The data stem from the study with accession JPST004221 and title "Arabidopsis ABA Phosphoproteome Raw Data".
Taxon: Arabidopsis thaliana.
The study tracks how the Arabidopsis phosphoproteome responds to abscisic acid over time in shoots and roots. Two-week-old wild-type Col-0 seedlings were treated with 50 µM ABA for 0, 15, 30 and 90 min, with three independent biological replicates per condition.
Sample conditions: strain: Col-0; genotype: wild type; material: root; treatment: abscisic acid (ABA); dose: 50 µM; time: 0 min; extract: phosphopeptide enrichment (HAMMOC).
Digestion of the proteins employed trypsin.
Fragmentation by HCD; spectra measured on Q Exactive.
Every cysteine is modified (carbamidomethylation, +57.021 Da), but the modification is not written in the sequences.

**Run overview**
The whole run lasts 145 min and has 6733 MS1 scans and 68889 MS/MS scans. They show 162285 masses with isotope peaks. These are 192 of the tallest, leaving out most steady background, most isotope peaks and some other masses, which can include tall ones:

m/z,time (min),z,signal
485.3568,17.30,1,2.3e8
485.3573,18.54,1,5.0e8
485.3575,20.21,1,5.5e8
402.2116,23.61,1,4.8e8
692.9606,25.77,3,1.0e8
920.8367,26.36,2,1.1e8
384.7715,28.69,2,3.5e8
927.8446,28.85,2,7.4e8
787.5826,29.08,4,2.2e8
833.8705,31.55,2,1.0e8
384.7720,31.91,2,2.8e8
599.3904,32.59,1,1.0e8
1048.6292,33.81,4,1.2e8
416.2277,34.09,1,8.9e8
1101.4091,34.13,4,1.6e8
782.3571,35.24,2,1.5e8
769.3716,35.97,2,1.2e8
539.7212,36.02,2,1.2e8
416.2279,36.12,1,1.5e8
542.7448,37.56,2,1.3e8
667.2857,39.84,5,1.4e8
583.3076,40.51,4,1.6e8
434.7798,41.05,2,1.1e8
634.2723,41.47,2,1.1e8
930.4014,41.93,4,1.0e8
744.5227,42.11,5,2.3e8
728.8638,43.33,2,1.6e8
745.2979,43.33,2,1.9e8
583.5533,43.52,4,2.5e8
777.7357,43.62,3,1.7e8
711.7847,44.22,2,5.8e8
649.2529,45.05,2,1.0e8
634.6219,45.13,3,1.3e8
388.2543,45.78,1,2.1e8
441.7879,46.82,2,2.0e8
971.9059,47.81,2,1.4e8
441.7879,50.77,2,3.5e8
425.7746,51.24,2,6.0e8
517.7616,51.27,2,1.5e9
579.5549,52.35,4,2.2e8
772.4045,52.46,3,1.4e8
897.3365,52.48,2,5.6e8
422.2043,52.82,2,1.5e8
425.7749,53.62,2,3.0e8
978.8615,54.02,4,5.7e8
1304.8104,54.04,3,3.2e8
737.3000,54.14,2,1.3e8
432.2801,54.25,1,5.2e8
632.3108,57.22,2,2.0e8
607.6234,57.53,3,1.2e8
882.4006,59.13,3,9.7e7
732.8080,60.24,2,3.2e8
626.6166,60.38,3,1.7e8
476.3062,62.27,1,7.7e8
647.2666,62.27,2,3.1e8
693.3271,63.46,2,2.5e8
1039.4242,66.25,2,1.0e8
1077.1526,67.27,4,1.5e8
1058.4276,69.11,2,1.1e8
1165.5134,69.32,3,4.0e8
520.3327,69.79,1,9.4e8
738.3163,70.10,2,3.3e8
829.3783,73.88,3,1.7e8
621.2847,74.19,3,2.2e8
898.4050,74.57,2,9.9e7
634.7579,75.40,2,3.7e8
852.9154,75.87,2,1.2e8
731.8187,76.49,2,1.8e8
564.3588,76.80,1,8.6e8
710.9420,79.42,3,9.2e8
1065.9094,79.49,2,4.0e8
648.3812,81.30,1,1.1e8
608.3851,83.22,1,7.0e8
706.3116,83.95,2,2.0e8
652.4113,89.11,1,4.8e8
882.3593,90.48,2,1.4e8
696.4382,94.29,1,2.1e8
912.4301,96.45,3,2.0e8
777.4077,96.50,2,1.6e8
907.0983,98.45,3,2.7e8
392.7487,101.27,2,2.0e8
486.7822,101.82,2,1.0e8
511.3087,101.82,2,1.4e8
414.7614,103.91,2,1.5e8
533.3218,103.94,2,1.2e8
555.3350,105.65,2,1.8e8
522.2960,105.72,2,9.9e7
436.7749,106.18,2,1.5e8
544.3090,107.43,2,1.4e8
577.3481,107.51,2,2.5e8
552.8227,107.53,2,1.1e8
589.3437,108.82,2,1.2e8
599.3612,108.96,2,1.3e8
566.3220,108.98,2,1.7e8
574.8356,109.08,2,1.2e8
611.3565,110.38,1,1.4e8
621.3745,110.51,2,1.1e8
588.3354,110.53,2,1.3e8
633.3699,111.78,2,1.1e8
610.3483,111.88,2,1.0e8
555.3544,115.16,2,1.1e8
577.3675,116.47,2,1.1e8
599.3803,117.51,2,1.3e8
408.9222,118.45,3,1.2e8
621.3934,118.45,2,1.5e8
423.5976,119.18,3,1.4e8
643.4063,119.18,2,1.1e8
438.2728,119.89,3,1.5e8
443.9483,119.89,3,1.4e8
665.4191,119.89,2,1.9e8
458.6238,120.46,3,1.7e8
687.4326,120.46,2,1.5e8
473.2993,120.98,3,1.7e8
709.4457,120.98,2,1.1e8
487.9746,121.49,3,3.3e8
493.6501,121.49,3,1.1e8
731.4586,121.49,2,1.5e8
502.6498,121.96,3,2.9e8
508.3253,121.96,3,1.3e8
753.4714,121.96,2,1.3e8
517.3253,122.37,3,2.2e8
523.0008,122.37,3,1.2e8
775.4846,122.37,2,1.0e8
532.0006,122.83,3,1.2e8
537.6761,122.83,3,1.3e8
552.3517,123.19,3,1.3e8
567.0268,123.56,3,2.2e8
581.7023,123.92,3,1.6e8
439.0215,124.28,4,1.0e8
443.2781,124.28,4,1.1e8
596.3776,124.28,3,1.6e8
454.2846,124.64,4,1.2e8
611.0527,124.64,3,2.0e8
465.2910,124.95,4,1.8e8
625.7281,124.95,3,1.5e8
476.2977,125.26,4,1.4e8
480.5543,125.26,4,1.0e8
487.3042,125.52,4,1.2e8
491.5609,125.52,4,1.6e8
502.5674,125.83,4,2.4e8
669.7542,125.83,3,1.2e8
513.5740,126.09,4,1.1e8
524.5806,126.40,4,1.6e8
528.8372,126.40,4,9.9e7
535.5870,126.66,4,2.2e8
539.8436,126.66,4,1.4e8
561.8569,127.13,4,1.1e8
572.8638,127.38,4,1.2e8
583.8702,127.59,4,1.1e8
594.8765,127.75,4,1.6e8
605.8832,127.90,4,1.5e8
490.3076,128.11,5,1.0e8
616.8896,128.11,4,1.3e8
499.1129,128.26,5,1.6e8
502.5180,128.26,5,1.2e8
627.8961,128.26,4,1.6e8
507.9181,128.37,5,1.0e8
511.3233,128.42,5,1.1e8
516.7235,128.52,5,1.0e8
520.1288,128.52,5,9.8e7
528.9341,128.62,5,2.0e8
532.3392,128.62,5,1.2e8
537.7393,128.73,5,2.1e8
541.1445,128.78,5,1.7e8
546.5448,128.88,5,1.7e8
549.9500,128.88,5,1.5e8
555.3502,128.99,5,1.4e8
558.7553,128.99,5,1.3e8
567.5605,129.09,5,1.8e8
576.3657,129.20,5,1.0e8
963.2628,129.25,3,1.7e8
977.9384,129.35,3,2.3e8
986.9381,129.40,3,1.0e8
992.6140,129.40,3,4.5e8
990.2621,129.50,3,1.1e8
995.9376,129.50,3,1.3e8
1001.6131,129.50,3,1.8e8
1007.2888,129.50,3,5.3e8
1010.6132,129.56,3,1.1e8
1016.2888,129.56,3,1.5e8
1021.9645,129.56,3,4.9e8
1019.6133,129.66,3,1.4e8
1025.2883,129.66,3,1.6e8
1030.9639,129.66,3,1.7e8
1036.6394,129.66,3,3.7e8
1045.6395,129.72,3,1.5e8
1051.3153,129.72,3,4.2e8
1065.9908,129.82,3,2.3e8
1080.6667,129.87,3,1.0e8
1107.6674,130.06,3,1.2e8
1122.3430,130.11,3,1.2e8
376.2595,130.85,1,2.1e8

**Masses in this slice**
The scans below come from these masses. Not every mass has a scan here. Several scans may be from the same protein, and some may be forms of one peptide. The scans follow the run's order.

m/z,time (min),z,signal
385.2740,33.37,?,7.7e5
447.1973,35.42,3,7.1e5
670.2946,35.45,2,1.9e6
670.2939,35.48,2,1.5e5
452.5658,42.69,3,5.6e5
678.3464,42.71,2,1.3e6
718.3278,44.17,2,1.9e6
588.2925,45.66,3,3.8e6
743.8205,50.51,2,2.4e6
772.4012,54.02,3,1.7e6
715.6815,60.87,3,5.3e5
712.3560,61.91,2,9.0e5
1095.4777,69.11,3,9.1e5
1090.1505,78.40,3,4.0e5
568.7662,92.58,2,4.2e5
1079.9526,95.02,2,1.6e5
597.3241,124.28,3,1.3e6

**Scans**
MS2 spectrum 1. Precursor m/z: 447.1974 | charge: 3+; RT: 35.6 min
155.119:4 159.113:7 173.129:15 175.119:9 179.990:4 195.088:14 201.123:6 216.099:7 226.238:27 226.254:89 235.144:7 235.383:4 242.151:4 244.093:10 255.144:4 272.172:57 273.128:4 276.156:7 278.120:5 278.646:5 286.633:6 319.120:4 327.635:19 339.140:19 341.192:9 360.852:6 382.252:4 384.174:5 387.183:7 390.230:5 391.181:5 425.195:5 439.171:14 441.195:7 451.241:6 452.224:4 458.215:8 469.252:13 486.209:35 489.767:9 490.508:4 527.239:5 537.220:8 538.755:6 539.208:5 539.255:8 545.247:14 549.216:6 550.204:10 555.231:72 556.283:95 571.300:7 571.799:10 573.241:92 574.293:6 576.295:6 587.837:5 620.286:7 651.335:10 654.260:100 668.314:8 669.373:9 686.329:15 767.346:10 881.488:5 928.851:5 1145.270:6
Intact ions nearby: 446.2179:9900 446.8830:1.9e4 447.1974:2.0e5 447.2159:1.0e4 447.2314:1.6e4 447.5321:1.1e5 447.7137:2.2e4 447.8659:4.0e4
Proposed peptides:
1. HGSGFSISQS(ph)PR | confident
Explained peaks: 173.129 is internal-SI-28; 175.119 is y1; 195.088 is b2; 201.123 is internal-SI; 216.099 is internal-SQ; 255.144 is y2-17; 272.172 is y2; 278.120 is b6-18(2+); 278.646 is y5-98(2+); 319.120 is y5-17(2+); 327.635 is y5(2+); 339.140 is b4; 341.192 is y3-98; 384.174 is y6(2+); 387.183 is b8(2+); 439.171 is y3; 441.195 is p-18(3+); 458.215 is a5; 469.252 is y4-98; 486.209 is b5; 545.247 is a6; 549.216 is y4-18; 550.204 is y4-17; 555.231 is b6-18; 556.283 is y5-98; 573.241 is b6; 654.260 is y5; 668.314 is b7-18; 669.373 is y6-98; 686.329 is b7; 767.346 is y6

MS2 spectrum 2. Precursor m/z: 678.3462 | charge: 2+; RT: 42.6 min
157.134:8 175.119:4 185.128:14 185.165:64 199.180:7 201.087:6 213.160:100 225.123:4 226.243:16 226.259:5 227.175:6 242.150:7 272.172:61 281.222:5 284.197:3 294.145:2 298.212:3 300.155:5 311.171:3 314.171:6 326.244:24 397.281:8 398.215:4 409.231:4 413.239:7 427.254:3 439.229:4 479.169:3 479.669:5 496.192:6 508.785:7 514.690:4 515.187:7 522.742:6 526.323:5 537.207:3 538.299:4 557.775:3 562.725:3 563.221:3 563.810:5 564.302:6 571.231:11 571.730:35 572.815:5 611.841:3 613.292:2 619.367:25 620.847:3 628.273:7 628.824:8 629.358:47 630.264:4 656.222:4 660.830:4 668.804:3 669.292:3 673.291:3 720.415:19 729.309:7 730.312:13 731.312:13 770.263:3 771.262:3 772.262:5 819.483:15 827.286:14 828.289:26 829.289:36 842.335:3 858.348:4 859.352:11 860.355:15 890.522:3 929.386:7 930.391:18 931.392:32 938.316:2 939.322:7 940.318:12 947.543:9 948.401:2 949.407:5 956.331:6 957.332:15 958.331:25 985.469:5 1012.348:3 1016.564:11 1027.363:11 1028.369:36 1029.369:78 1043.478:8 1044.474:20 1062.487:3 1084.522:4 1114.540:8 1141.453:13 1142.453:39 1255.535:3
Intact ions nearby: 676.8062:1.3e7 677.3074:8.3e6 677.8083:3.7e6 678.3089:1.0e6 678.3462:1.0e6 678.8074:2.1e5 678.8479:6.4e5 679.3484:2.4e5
Proposed peptides:
1. IQS(ph)GAVTPLHPR | confident
Explained peaks: 175.119 is y1; 225.123 is b2-17; 242.150 is b2; 272.172 is y2; 311.171 is b3-98; 409.231 is y3; 439.229 is b5-98; 508.785 is y10-98(2+); 537.207 is b5; 538.299 is b6-98; 557.775 is y10(2+); 572.815 is y11-98(2+); 613.292 is y11-17(2+); 619.367 is y5; 629.358 is p-98(2+); 720.415 is y6; 819.483 is y7; 890.522 is y8; 947.543 is y9; 1016.564 is y10-98; 1084.522 is b10; 1114.540 is y10

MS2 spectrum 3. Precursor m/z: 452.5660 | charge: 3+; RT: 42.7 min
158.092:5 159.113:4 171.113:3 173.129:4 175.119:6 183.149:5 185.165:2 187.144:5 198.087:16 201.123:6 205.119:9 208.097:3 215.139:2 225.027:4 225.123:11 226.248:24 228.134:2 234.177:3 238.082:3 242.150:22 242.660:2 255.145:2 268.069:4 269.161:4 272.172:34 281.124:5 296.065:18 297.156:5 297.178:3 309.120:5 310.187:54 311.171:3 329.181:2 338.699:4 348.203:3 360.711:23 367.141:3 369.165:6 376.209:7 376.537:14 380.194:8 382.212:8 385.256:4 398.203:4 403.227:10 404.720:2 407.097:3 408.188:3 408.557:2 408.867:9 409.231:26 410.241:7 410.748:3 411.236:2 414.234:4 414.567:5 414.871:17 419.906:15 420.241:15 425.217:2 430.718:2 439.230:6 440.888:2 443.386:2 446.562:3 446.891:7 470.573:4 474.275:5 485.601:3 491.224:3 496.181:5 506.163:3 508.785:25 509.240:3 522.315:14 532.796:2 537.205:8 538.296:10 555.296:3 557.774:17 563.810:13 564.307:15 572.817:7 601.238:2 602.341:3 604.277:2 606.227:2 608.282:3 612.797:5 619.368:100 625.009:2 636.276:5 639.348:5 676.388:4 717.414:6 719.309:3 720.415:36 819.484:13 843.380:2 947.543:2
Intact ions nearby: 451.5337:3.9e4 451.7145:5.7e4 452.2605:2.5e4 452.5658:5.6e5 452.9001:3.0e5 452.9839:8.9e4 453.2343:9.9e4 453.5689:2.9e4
Same neutral mass as scan 2, at another charge and at about the same time. Shared peaks include that scan's y1, y2, y3, y5, y6, y7, y9 and y10(2+).
Proposed peptides:
1. IQS(ph)GAVTPLHPR | confident
Explained peaks: 158.092 is y1-17; 171.113 is internal-AV; 173.129 is internal-VT-28; 175.119 is y1; 201.123 is internal-VT; 205.119 is y3(2+); 225.027 is internal-S(ph)G; 225.123 is b2-17; 228.134 is internal-GAV; 242.150 is b2; 255.145 is y2-17; 268.069 is internal-QS(ph)-28; 272.172 is y2; 296.065 is internal-QS(ph); 310.187 is y5(2+); 311.171 is b3-98; 329.181 is internal-GAVT; 348.203 is internal-PLH; 360.711 is y6(2+); 409.231 is y3; 414.871 is y11(3+); 419.906 is p-98(3+); 420.241 is p-98(3+) 13C; 439.230 is b5-98; 446.562 is p-18(3+); 446.891 is p-17(3+); 474.275 is y9(2+); 508.785 is y10-98(2+); 522.315 is y4; 537.205 is b5; 538.296 is b6-98; 557.774 is y10(2+); 572.817 is y11-98(2+); 602.341 is y5-17; 608.282 is a6; 612.797 is y11-18(2+); 619.368 is y5; 636.276 is b6; 639.348 is b7-98; 719.309 is b7-18; 720.415 is y6; 819.484 is y7; 947.543 is y9

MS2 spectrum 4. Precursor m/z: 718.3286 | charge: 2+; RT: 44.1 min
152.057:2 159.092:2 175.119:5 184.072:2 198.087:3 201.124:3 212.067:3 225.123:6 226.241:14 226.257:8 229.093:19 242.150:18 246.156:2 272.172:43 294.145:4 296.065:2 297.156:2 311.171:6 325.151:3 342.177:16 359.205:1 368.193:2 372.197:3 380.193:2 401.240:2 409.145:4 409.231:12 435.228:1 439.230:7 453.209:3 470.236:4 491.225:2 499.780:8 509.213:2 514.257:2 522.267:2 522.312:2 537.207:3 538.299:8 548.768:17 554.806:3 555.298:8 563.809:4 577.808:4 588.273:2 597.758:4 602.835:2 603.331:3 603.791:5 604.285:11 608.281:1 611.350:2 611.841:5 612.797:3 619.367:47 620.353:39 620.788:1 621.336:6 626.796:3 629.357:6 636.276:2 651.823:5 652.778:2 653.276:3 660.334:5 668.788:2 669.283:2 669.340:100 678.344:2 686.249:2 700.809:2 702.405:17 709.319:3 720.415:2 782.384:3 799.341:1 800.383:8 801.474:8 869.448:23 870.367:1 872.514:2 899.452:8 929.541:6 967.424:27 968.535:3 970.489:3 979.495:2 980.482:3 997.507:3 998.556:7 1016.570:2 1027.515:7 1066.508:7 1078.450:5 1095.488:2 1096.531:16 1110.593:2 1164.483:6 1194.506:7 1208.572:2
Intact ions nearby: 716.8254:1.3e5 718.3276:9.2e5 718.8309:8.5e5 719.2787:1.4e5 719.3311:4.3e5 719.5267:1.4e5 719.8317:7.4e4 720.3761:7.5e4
Against scan 2, this peptide measures about 79.96 Da heavier. Shared peaks include that scan's b2, b5, y1, y2, y3 and y5. Moved by the same mass: scan 2's b10 to 1164.483, y6 to 800.383, y7 to 899.452, y8 to 970.489, y9 to 1027.515.
Proposed peptides:
1. IQS(ph)GAVT(ph)PLHPR | confident
Explained peaks: 175.119 is y1; 225.123 is b2-17; 242.150 is b2; 272.172 is y2; 296.065 is internal-QS(ph); 311.171 is b3-98; 368.193 is b4-98; 401.240 is y7-98(2+); 409.145 is b3; 409.231 is y3; 439.230 is b5-98; 491.225 is internal-VT(ph)PL; 509.213 is a5; 514.257 is y9(2+); 522.312 is y4; 537.207 is b5; 538.299 is b6-98; 548.768 is y10-98(2+); 597.758 is y10(2+); 608.281 is a6; 612.797 is y11-98(2+); 619.367 is y5; 636.276 is b6; 652.778 is y11-18(2+); 653.276 is y11-17(2+); 669.340 is p-98(2+); 702.405 is y6-98; 709.319 is p-18(2+); 800.383 is y6; 801.474 is y7-98; 872.514 is y8-98; 899.452 is y7; 970.489 is y8; 1027.515 is y9; 1066.508 is b10-98; 1096.531 is y10-98; 1164.483 is b10; 1194.506 is y10

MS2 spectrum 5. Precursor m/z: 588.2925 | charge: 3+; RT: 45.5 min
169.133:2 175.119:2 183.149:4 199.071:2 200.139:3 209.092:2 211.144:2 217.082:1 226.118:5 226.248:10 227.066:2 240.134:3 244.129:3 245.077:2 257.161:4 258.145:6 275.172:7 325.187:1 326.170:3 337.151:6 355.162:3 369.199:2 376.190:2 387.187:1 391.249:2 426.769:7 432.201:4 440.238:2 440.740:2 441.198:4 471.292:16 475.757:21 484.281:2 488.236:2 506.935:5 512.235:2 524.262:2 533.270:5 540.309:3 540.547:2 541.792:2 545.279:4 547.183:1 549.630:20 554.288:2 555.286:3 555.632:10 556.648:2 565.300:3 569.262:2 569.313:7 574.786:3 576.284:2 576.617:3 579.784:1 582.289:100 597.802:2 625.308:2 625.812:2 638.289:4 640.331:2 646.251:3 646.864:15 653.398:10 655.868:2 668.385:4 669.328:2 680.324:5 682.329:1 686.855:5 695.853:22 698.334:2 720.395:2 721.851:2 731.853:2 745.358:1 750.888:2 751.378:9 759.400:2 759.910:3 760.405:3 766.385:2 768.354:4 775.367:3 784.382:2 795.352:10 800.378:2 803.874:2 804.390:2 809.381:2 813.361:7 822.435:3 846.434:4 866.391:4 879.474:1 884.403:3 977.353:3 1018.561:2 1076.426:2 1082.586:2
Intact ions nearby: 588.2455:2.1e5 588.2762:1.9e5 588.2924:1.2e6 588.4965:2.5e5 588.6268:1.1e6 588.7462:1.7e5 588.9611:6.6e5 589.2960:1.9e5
Proposed peptides:
1. EDKPLDDAKLS(ph)PVQK | confident
Explained peaks: 183.149 is internal-PL-28; 200.139 is internal-AK; 211.144 is internal-PL; 217.082 is a2; 227.066 is b2-18; 244.129 is internal-DK; 245.077 is b2; 257.161 is y2-18; 258.145 is y2-17; 275.172 is y2; 325.187 is internal-PVQ; 326.170 is internal-PLD; 355.162 is b3-18; 376.190 is y6(2+); 391.249 is y7-98(2+); 426.769 is y8-98(2+); 440.238 is y7(2+); 440.740 is y7(2+) 13C; 441.198 is internal-PLDD; 471.292 is y4; 475.757 is y8(2+); 484.281 is y9-98(2+); 506.935 is y13(3+); 512.235 is internal-PLDDA; 524.262 is y9-18(2+); 533.270 is y9(2+); 540.309 is y5-98; 541.792 is y10-98(2+); 545.279 is y14(3+); 554.288 is b10-18(2+); 555.632 is p-98(3+); 565.300 is b5-18; 582.289 is p-18(3+); 597.802 is b11-98(2+); 638.289 is y5; 640.331 is internal-PLDDAK; 646.864 is y12-98(2+); 653.398 is y6-98; 680.324 is b6-18; 695.853 is y12(2+); 698.334 is b6; 750.888 is y13-18(2+); 751.378 is y6; 795.352 is b7-18; 813.361 is b7; 866.391 is b8-18; 879.474 is y7; 884.403 is b8; 1082.586 is y10-98

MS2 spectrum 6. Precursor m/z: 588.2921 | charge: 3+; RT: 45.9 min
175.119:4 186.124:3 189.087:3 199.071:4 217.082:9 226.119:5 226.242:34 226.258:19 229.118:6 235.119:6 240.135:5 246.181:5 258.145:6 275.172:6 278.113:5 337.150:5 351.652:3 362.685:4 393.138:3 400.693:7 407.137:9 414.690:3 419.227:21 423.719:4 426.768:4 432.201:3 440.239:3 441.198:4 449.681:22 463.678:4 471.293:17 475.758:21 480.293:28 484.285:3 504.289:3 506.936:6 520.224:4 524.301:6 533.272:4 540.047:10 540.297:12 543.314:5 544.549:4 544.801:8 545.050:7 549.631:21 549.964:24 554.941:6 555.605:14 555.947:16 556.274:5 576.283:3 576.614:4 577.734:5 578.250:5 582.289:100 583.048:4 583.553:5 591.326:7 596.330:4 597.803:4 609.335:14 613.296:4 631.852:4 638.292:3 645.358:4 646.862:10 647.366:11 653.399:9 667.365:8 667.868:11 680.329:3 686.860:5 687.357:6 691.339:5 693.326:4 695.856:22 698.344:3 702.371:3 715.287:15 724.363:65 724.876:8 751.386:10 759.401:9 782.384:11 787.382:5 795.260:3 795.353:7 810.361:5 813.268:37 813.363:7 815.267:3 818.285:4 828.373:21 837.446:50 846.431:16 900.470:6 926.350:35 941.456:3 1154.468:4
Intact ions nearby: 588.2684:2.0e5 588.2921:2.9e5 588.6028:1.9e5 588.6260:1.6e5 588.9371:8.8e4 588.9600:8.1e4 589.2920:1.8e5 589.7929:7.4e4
Same precursor as scan 5 and at about the same time. Shared peaks include scan 5's y2, y4, y5, y7(2+), y8(2+), y9(2+), y12(2+) and y13(3+).
Proposed peptides:
1. EDKPLDDAKLS(ph)PVQK | confident
Explained peaks: 217.082 is a2; 258.145 is y2-17; 275.172 is y2; 426.768 is y8-98(2+); 440.239 is y7(2+); 441.198 is internal-PLDD; 471.293 is y4; 475.758 is y8(2+); 484.285 is y9-98(2+); 506.936 is y13(3+); 533.272 is y9(2+); 582.289 is p-18(3+); 597.803 is b11-98(2+); 638.292 is y5; 646.862 is y12-98(2+); 647.366 is y12-98(2+) 13C; 653.399 is y6-98; 680.329 is b6-18; 695.856 is y12(2+); 795.353 is b7-18; 813.363 is b7

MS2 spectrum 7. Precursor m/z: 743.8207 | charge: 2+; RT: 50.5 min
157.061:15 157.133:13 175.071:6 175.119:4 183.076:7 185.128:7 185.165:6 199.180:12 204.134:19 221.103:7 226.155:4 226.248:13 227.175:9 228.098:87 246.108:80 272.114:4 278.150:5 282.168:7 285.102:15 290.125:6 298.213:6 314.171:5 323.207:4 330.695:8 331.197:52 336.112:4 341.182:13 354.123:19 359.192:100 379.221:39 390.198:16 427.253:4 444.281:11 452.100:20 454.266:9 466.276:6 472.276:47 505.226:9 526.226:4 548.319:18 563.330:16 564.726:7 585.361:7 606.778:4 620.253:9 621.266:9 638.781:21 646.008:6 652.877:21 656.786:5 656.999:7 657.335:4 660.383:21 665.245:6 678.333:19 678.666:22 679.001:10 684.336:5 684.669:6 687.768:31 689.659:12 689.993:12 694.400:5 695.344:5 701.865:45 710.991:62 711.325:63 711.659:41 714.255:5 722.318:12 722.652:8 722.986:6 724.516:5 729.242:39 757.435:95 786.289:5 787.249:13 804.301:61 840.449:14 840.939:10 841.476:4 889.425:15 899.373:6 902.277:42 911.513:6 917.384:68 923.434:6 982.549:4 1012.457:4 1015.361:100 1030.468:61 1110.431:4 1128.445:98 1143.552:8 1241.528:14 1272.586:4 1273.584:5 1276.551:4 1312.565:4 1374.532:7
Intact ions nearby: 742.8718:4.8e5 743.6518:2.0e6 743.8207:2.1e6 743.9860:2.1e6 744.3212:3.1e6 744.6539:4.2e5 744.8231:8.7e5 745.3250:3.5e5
Proposed peptides:
1. SSAIIIDS(ph)DDGEGK | confident
Explained peaks: 157.061 is b2-18; 157.133 is internal-AI-28; 175.071 is b2; 185.128 is internal-AI; 199.180 is internal-II-28; 204.134 is y2; 227.175 is internal-II; 228.098 is b3-18; 246.108 is b3; 298.213 is internal-AII; 331.197 is a4; 341.182 is b4-18; 359.192 is b4; 390.198 is y4; 444.281 is a5; 454.266 is b5-18; 472.276 is b5; 505.226 is y5; 564.726 is y10(2+); 585.361 is b6; 620.253 is y6; 621.266 is y11(2+); 656.786 is y12(2+); 787.249 is y7; 804.301 is y8-98; 902.277 is y8; 917.384 is y9-98; 1015.361 is y9; 1030.468 is y10-98; 1110.431 is y10-18; 1128.445 is y10; 1143.552 is y11-98; 1241.528 is y11; 1312.565 is y12

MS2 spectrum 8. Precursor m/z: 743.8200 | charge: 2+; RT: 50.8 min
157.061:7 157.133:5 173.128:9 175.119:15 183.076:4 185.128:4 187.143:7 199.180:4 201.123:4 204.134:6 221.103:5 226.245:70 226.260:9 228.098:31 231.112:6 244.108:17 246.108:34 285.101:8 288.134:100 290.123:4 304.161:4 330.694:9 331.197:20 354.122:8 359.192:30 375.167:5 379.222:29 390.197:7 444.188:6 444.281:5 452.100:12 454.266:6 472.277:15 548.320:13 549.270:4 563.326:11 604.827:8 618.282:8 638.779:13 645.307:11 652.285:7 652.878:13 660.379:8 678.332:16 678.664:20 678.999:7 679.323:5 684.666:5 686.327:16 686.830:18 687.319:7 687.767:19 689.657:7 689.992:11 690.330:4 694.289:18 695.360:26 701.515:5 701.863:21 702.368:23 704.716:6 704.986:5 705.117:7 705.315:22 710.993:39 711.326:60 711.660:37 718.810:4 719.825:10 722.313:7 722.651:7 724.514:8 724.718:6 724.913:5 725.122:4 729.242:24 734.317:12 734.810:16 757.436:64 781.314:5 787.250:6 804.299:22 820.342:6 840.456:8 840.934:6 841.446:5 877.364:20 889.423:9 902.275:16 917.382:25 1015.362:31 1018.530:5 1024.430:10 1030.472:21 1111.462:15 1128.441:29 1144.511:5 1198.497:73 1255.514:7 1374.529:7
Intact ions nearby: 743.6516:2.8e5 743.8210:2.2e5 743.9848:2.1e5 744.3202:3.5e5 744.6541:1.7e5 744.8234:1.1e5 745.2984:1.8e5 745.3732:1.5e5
Same precursor as scan 7 and at about the same time. The peaks in common include scan 7's b4, b5, y2, y4, y7, y8, y9 and y10.
Proposed peptides:
1. SSAIIIDS(ph)DDGEGK | confident
Explained peaks: 157.061 is b2-18; 204.134 is y2; 228.098 is b3-18; 246.108 is b3; 331.197 is a4; 359.192 is b4; 390.197 is y4; 444.281 is a5; 454.266 is b5-18; 472.277 is b5; 734.810 is p-18(2+); 787.250 is y7; 804.299 is y8-98; 902.275 is y8; 917.382 is y9-98; 1015.362 is y9; 1030.472 is y10-98; 1128.441 is y10

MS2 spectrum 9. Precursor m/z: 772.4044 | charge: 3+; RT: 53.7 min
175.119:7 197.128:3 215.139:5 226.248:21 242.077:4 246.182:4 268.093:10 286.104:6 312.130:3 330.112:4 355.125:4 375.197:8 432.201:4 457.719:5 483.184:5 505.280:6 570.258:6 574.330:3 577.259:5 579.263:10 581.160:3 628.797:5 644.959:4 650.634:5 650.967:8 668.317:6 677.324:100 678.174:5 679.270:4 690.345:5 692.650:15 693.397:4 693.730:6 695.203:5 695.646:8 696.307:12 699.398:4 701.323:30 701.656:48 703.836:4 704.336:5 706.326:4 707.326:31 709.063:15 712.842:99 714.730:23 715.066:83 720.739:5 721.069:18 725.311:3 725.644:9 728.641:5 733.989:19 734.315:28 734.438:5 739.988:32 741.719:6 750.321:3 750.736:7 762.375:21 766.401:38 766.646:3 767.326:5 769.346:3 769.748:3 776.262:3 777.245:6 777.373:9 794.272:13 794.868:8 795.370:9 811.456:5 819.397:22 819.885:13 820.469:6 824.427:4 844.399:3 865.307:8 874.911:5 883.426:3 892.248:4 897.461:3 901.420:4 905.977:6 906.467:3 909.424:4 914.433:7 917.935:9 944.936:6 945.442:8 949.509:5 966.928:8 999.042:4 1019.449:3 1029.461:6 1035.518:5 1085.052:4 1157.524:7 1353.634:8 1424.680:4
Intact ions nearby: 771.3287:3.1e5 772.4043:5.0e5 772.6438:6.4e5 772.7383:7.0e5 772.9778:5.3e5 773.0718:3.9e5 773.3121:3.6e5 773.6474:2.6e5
Proposed peptides:
1. DTS(ph)IISQATKDLAVPHSKPVK | unlikely
2. DTSIIS(ph)QATKDLAVPHSKPVK | unlikely
3. DT(ph)SIISQATKDLAVPHSKPVK | unlikely
The fragments leave the site open.
Explained peaks (first sequence): 246.182 is y2; 286.104 is b3-98; 668.317 is b12-18(2+); 677.324 is b12(2+); 679.270 is b6-18; 703.836 is b13-18(2+); 704.336 is b13-17(2+); 712.842 is b13(2+); 762.375 is b14(2+); 766.401 is p-18(3+); 914.433 is b17-17(2+); 1035.518 is b19(2+); 1085.052 is b20(2+); 1353.634 is b12; 1424.680 is b13

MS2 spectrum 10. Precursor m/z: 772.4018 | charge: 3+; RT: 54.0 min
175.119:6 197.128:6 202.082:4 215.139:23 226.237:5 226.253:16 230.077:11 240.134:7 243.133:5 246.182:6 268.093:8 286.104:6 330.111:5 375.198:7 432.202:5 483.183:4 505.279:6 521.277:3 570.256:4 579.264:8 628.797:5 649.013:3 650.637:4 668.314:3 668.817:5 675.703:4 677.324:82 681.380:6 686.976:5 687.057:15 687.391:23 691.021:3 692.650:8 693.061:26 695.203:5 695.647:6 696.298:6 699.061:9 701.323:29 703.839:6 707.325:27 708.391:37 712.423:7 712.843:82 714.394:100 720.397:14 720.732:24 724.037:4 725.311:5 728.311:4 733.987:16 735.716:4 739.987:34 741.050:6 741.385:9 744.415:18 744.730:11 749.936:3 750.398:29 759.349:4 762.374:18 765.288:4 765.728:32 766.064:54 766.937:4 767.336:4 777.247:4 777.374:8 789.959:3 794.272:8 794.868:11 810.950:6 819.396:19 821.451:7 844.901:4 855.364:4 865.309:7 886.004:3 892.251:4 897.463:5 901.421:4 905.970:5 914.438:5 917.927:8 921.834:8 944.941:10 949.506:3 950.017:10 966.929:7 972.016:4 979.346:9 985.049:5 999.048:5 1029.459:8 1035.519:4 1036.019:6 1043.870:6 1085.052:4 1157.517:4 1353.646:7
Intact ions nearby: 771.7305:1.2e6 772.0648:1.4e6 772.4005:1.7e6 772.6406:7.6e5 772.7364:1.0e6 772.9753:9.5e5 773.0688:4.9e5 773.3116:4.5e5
Proposed peptides:
1. DTSIISQAT(ph)KDLAVPHSKPVK | unlikely
2. DTSIIS(ph)QATKDLAVPHSKPVK | unlikely
The fragments leave the site open.
Explained peaks (first sequence): 246.182 is y2; 286.104 is b3-18; 668.314 is b12-18(2+); 668.817 is b12-17(2+); 677.324 is b12(2+); 703.839 is b13-18(2+); 712.843 is b13(2+); 741.385 is y13-18(2+); 750.398 is y13(2+); 762.374 is b14(2+); 914.438 is b17-17(2+); 950.017 is y17(2+); 1035.519 is b19(2+); 1036.019 is b19(2+) 13C; 1085.052 is b20(2+); 1353.646 is b12

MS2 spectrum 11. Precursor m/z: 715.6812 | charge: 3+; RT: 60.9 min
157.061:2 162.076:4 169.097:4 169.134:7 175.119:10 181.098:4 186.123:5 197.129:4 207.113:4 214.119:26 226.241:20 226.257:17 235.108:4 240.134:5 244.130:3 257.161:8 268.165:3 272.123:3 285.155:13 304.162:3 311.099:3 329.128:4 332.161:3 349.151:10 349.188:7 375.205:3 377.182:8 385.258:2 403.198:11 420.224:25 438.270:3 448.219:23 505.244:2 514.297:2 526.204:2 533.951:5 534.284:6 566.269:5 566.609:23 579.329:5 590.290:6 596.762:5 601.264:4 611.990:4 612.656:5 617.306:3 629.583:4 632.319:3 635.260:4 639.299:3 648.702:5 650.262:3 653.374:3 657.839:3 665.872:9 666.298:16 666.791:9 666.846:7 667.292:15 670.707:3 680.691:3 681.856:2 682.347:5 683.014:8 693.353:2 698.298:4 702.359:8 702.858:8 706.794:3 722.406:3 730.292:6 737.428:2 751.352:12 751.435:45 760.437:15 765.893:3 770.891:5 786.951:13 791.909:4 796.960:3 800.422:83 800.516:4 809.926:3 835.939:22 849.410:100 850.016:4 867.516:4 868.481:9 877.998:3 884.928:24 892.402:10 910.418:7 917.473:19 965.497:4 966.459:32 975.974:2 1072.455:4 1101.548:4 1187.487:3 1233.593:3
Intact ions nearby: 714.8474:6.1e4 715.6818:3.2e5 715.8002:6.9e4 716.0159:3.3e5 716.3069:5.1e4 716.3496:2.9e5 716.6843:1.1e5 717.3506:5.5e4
Proposed peptides:
1. GGVYAPVAVAQS(ph)PKRS(ph)LER | confident
Explained peaks: 169.097 is internal-AP; 169.134 is internal-PV-28; 175.119 is y1; 186.123 is a3; 197.129 is internal-PV; 207.113 is internal-YA-28; 214.119 is b3; 235.108 is internal-YA; 268.165 is internal-APV; 304.162 is y2; 332.161 is internal-YAP; 349.188 is a4; 377.182 is b4; 420.224 is a5; 438.270 is internal-PVAVA; 448.219 is b5; 617.306 is y10-98(2+); 666.298 is y10(2+); 666.846 is y11-98(2+); 683.014 is p-98(3+); 702.359 is y12-98(2+); 702.858 is y12-98(2+) 13C; 751.352 is y12(2+); 800.422 is y14-98(2+); 835.939 is y15-98(2+); 849.410 is y14(2+); 867.516 is y7-98; 884.928 is y15(2+); 917.473 is y16-98(2+); 965.497 is y7; 966.459 is y16(2+)

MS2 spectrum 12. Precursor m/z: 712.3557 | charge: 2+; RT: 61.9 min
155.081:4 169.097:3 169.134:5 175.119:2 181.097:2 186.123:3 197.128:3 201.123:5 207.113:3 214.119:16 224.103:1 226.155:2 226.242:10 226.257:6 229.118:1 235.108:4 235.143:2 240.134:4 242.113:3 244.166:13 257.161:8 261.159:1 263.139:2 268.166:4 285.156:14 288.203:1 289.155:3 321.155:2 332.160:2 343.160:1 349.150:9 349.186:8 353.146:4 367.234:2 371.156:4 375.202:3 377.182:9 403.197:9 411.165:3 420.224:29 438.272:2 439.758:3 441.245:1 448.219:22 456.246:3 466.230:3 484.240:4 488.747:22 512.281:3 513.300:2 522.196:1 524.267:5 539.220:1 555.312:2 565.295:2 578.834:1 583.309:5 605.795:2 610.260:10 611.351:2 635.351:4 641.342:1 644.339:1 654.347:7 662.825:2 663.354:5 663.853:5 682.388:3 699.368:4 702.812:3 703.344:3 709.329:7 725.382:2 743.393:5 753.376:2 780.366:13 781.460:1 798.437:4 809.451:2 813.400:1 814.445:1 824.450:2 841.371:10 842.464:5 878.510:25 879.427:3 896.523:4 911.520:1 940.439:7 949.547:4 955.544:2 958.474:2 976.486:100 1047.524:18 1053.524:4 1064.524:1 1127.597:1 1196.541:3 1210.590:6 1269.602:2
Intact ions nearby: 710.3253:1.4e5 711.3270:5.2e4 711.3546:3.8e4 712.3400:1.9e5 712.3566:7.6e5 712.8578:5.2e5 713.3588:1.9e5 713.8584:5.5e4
Relative to scan 11, this peptide measures about 721.32 Da lighter. The peaks in common include that scan's b3, b4 and b5. Shifted by that mass, divided by the ion's charge: scan 11's y7 to 244.166 (y2 here), y14(2+) to 488.747 (y9(2+) here), y15(2+) to 524.267 (y10(2+) here), y16(2+) to 605.795 (y11(2+) here).
Proposed peptides:
1. GGVYAPVAVAQS(ph)PK | confident
Explained peaks: 169.097 is internal-AP; 169.134 is internal-PV-28; 186.123 is a3; 197.128 is internal-PV; 207.113 is internal-YA-28; 214.119 is b3; 226.155 is y2-18; 235.108 is internal-YA; 235.143 is internal-VY-28; 244.166 is y2; 263.139 is internal-VY; 268.166 is internal-APV; 332.160 is internal-YAP; 349.186 is a4; 367.234 is internal-PVAV; 377.182 is b4; 411.165 is y3; 420.224 is a5; 438.272 is internal-PVAVA; 439.758 is y9-98(2+); 441.245 is y4-98; 448.219 is b5; 488.747 is y9(2+); 512.281 is y5-98; 522.196 is y4-17; 524.267 is y10(2+); 539.220 is y4; 605.795 is y11(2+); 610.260 is y5; 611.351 is y6-98; 644.339 is b7; 682.388 is y7-98; 703.344 is p-18(2+); 709.329 is y6; 780.366 is y7; 781.460 is y8-98; 814.445 is b9; 878.510 is y9-98; 879.427 is y8; 949.547 is y10-98; 958.474 is y9-18; 976.486 is y9; 1047.524 is y10; 1210.590 is y11

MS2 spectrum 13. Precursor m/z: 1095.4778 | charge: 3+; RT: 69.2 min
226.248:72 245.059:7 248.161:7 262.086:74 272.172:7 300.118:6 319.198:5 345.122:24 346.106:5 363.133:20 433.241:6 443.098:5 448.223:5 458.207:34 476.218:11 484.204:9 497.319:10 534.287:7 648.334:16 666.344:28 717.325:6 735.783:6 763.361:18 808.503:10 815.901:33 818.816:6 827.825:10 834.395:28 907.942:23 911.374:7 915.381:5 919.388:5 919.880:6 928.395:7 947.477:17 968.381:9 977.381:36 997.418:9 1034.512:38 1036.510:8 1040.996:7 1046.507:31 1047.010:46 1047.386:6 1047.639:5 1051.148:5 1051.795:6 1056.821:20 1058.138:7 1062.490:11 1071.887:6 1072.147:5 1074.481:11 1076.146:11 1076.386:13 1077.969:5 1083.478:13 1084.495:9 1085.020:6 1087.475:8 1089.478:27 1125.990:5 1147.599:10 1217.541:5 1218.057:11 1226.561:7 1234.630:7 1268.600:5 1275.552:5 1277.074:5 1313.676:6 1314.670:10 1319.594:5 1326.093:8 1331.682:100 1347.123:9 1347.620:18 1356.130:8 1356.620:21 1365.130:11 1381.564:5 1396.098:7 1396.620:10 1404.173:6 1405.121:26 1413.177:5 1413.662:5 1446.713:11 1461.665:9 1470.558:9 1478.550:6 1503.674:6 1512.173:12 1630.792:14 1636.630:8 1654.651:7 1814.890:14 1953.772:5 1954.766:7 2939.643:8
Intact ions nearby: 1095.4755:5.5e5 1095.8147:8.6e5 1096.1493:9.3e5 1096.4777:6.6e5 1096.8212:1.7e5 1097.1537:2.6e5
Proposed peptides:
1. NM(ox)TLGTTSS(ph)QSHEPSPSDPSLSLADNTNATK | possible
2. NM(ox)TLGTTS(ph)SQSHEPSPSDPSLSLADNTNATK | possible
3. NM(ox)TLGTTSSQS(ph)HEPSPSDPSLSLADNTNATK | unlikely
The fragments leave the site open.
Explained peaks (first sequence): 245.059 is b2-17; 248.161 is y2; 262.086 is b2; 300.118 is internal-PSD; 319.198 is y3; 345.122 is b3-18; 346.106 is b3-17; 363.133 is b3; 433.241 is y4; 448.223 is a4; 458.207 is b4-18; 476.218 is b4; 484.204 is internal-PSPSD; 534.287 is y5; 648.334 is y6; 666.344 is y13(2+); 717.325 is b7-18; 735.783 is b13(2+); 763.361 is y7; 815.901 is y16(2+); 818.816 is b15-18(2+); 827.825 is b15(2+); 834.395 is y8; 907.942 is y18(2+); 928.395 is b18-98(2+); 947.477 is y9; 968.381 is b18-18(2+); 977.381 is b18(2+); 1034.512 is y10; 1040.996 is y20(2+); 1089.478 is p-18(3+); 1147.599 is y11; 1226.561 is y24-98(2+); 1234.630 is y12; 1275.552 is y24(2+); 1313.676 is y13-18; 1314.670 is y13-17; 1326.093 is y25(2+); 1331.682 is y13; 1356.130 is y27-98(2+); 1396.098 is y27-18(2+); 1405.121 is y27(2+); 1446.713 is y14; 1461.665 is y28(2+); 1470.558 is b13; 1503.674 is y29-17(2+); 1512.173 is y29(2+); 1630.792 is y16; 1636.630 is b15-18; 1654.651 is b15; 1814.890 is y18; 1953.772 is b18; 1954.766 is b18 13C

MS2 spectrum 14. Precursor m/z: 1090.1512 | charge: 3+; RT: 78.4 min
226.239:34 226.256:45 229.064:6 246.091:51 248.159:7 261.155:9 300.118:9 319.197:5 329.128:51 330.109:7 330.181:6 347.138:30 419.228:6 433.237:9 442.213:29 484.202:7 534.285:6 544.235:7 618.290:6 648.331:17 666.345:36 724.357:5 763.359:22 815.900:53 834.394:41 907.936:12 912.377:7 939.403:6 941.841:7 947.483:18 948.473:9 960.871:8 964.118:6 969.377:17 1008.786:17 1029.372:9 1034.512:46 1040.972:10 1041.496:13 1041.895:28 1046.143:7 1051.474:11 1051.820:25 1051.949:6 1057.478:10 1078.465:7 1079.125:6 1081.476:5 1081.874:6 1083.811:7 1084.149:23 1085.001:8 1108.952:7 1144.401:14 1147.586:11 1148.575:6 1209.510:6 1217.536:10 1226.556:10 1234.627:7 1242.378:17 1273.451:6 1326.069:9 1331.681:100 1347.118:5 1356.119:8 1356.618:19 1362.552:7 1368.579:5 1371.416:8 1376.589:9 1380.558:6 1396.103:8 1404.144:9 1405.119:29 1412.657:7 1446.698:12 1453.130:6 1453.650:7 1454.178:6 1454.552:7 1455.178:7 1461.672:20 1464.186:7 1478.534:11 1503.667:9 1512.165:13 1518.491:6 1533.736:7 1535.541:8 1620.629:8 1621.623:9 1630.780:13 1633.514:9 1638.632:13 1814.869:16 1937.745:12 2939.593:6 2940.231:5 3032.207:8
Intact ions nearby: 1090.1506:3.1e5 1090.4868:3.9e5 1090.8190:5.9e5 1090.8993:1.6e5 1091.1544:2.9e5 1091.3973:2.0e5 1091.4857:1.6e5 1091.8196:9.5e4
Proposed peptides:
1. NMTLGTTS(ph)SQSHEPSPSDPSLSLADNTNATK | unlikely
2. NMTLGTTSS(ph)QSHEPSPSDPSLSLADNTNATK | unlikely
3. NMTLGTTSSQS(ph)HEPSPSDPSLSLADNTNATK | unlikely
The fragments leave the site open.
Explained peaks (first sequence): 229.064 is b2-17; 246.091 is b2; 248.159 is y2; 300.118 is internal-PSD; 319.197 is y3; 329.128 is b3-18; 330.109 is b3-17; 347.138 is b3; 433.237 is y4; 442.213 is b4-18; 484.202 is internal-PSPSD; 534.285 is y5; 618.290 is b6; 648.331 is y6; 666.345 is y13(2+); 763.359 is y7; 815.900 is y16(2+); 834.394 is y8; 907.936 is y18(2+); 947.483 is y9; 960.871 is b18-17(2+); 969.377 is b18(2+); 1034.512 is y10; 1057.478 is p-98(3+); 1084.149 is p-18(3+); 1108.952 is b21-18(2+); 1147.586 is y11; 1209.510 is b23-17(2+); 1226.556 is y24-98(2+); 1234.627 is y12; 1326.069 is y25(2+); 1331.681 is y13; 1356.119 is y27-98(2+); 1356.618 is y27-98(2+) 13C; 1376.589 is y26(2+); 1396.103 is y27-18(2+); 1405.119 is y27(2+); 1412.657 is y28-98(2+); 1446.698 is y14; 1453.130 is y28-17(2+); 1453.650 is b14-98; 1454.552 is b13; 1461.672 is y28(2+); 1503.667 is y29-17(2+); 1512.165 is y29(2+); 1533.736 is y15; 1620.629 is b15-18; 1621.623 is b15-17; 1630.780 is y16; 1638.632 is b15; 1814.869 is y18; 1937.745 is b18

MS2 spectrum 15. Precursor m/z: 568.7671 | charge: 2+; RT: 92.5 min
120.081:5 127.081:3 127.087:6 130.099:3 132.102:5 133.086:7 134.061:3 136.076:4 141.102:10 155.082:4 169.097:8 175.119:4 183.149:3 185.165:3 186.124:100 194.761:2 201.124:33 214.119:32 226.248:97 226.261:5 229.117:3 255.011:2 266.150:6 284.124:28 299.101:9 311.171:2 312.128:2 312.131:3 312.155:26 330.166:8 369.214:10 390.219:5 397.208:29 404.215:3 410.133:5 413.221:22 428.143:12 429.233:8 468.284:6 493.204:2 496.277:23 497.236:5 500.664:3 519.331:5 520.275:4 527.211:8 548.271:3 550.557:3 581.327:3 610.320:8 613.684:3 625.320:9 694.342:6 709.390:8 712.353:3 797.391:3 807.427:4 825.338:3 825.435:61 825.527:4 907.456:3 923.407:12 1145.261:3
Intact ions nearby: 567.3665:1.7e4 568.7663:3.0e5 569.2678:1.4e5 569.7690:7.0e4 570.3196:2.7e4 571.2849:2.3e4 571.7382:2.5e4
Proposed peptides: no peptide assigned

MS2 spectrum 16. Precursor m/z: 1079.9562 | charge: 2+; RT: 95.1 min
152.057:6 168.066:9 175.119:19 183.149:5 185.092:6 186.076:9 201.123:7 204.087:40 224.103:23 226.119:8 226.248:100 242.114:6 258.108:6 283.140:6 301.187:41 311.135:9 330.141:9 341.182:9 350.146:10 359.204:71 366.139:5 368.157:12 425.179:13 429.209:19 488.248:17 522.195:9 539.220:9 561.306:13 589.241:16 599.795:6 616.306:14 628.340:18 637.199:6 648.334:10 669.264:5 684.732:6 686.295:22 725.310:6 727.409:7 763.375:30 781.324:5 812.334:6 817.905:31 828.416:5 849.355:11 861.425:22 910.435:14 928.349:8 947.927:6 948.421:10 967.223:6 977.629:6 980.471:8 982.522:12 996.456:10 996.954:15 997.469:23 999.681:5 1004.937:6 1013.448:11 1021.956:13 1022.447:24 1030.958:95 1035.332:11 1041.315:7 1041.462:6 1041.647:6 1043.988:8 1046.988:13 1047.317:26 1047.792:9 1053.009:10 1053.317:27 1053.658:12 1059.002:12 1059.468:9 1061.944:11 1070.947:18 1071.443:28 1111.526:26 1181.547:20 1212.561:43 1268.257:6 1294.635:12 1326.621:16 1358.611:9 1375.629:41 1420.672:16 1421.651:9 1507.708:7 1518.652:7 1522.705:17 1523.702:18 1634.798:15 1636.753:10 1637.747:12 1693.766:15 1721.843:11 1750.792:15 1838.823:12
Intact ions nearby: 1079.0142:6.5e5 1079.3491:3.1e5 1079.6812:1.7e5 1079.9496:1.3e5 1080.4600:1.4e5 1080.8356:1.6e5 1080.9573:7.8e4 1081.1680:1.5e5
Proposed peptides:
1. S(ph)PGSGGNFYTNSFFQEPSR | possible
2. SPGS(ph)GGNFYTNSFFQEPSR | possible
The fragments leave the site open.
Explained peaks (first sequence): 175.119 is y1; 185.092 is internal-PS; 224.103 is b3-98; 242.114 is internal-PGS; 258.108 is internal-QE; 311.135 is b4-98; 359.204 is y3; 368.157 is b5-98; 425.179 is b6-98; 488.248 is y4; 539.220 is b7-98; 616.306 is y5; 637.199 is b7; 686.295 is b8-98; 763.375 is y6; 849.355 is b9-98; 910.435 is y7; 947.927 is y17(2+); 948.421 is y17(2+) 13C; 996.456 is y18(2+); 996.954 is y18(2+) 13C; 997.469 is y8; 1030.958 is p-98(2+); 1070.947 is p-18(2+); 1071.443 is p-17(2+); 1111.526 is y9; 1212.561 is y10; 1358.611 is y11-17; 1375.629 is y11; 1522.705 is y12; 1523.702 is y12 13C; 1636.753 is y13; 1637.747 is y13 13C; 1693.766 is y14; 1750.792 is y15

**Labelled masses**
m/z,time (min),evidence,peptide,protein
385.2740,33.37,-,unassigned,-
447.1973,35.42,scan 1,HGSGFSISQS(ph)PR,YDA
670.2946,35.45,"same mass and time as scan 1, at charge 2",HGSGFSISQS(ph)PR,YDA
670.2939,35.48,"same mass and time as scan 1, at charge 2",HGSGFSISQS(ph)PR,YDA
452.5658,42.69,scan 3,IQS(ph)GAVTPLHPR,YDA
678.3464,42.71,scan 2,IQS(ph)GAVTPLHPR,YDA
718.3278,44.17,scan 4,IQS(ph)GAVT(ph)PLHPR,YDA
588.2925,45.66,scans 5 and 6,EDKPLDDAKLS(ph)PVQK,FKBP43
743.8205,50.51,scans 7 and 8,SSAIIIDS(ph)DDGEGK,FKBP43
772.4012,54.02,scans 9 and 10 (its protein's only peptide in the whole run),DTS(ph)IISQATKDLAVPHSKPVK (only a guess),"FBD domain-containing protein (A0A5S9XGZ8), if the peptide is right (rests on one peptide)"
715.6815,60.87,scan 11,GGVYAPVAVAQS(ph)PKRS(ph)LER,HHO2
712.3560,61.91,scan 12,GGVYAPVAVAQS(ph)PK,HHO2
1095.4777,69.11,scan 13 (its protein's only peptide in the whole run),NM(ox)TLGTTSS(ph)QSHEPSPSDPSLSLADNTNATK (site uncertain),RGLG4 (rests on one peptide)
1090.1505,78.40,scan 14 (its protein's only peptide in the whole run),NMTLGTTS(ph)SQSHEPSPSDPSLSLADNTNATK (site uncertain),RGLG4 (rests on one peptide)
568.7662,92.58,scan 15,unassigned,-
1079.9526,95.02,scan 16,S(ph)PGSGGNFYTNSFFQEPSR (site uncertain),YDA
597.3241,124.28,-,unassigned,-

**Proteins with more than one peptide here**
- Scans 1, 2, 3, 4 and 16: 3 peptides of Mitogen-activated protein kinase kinase kinase YODA (YDA, Q9CAD5). These scans cover residues 324-335, 711-722 and 794-812 of its 883 residues.
- Scans 5, 6, 7 and 8: 2 peptides of Peptidyl-prolyl cis-trans isomerase FKBP43 (FKBP43, F4J9Q6). These scans cover residues 266-280 and 297-310 of its 499 residues.
- Scans 11 and 12: 2 peptides of Transcription factor HHO2 (HHO2, Q8VZS3). These scans cover residues 316-334 of its 354 residues.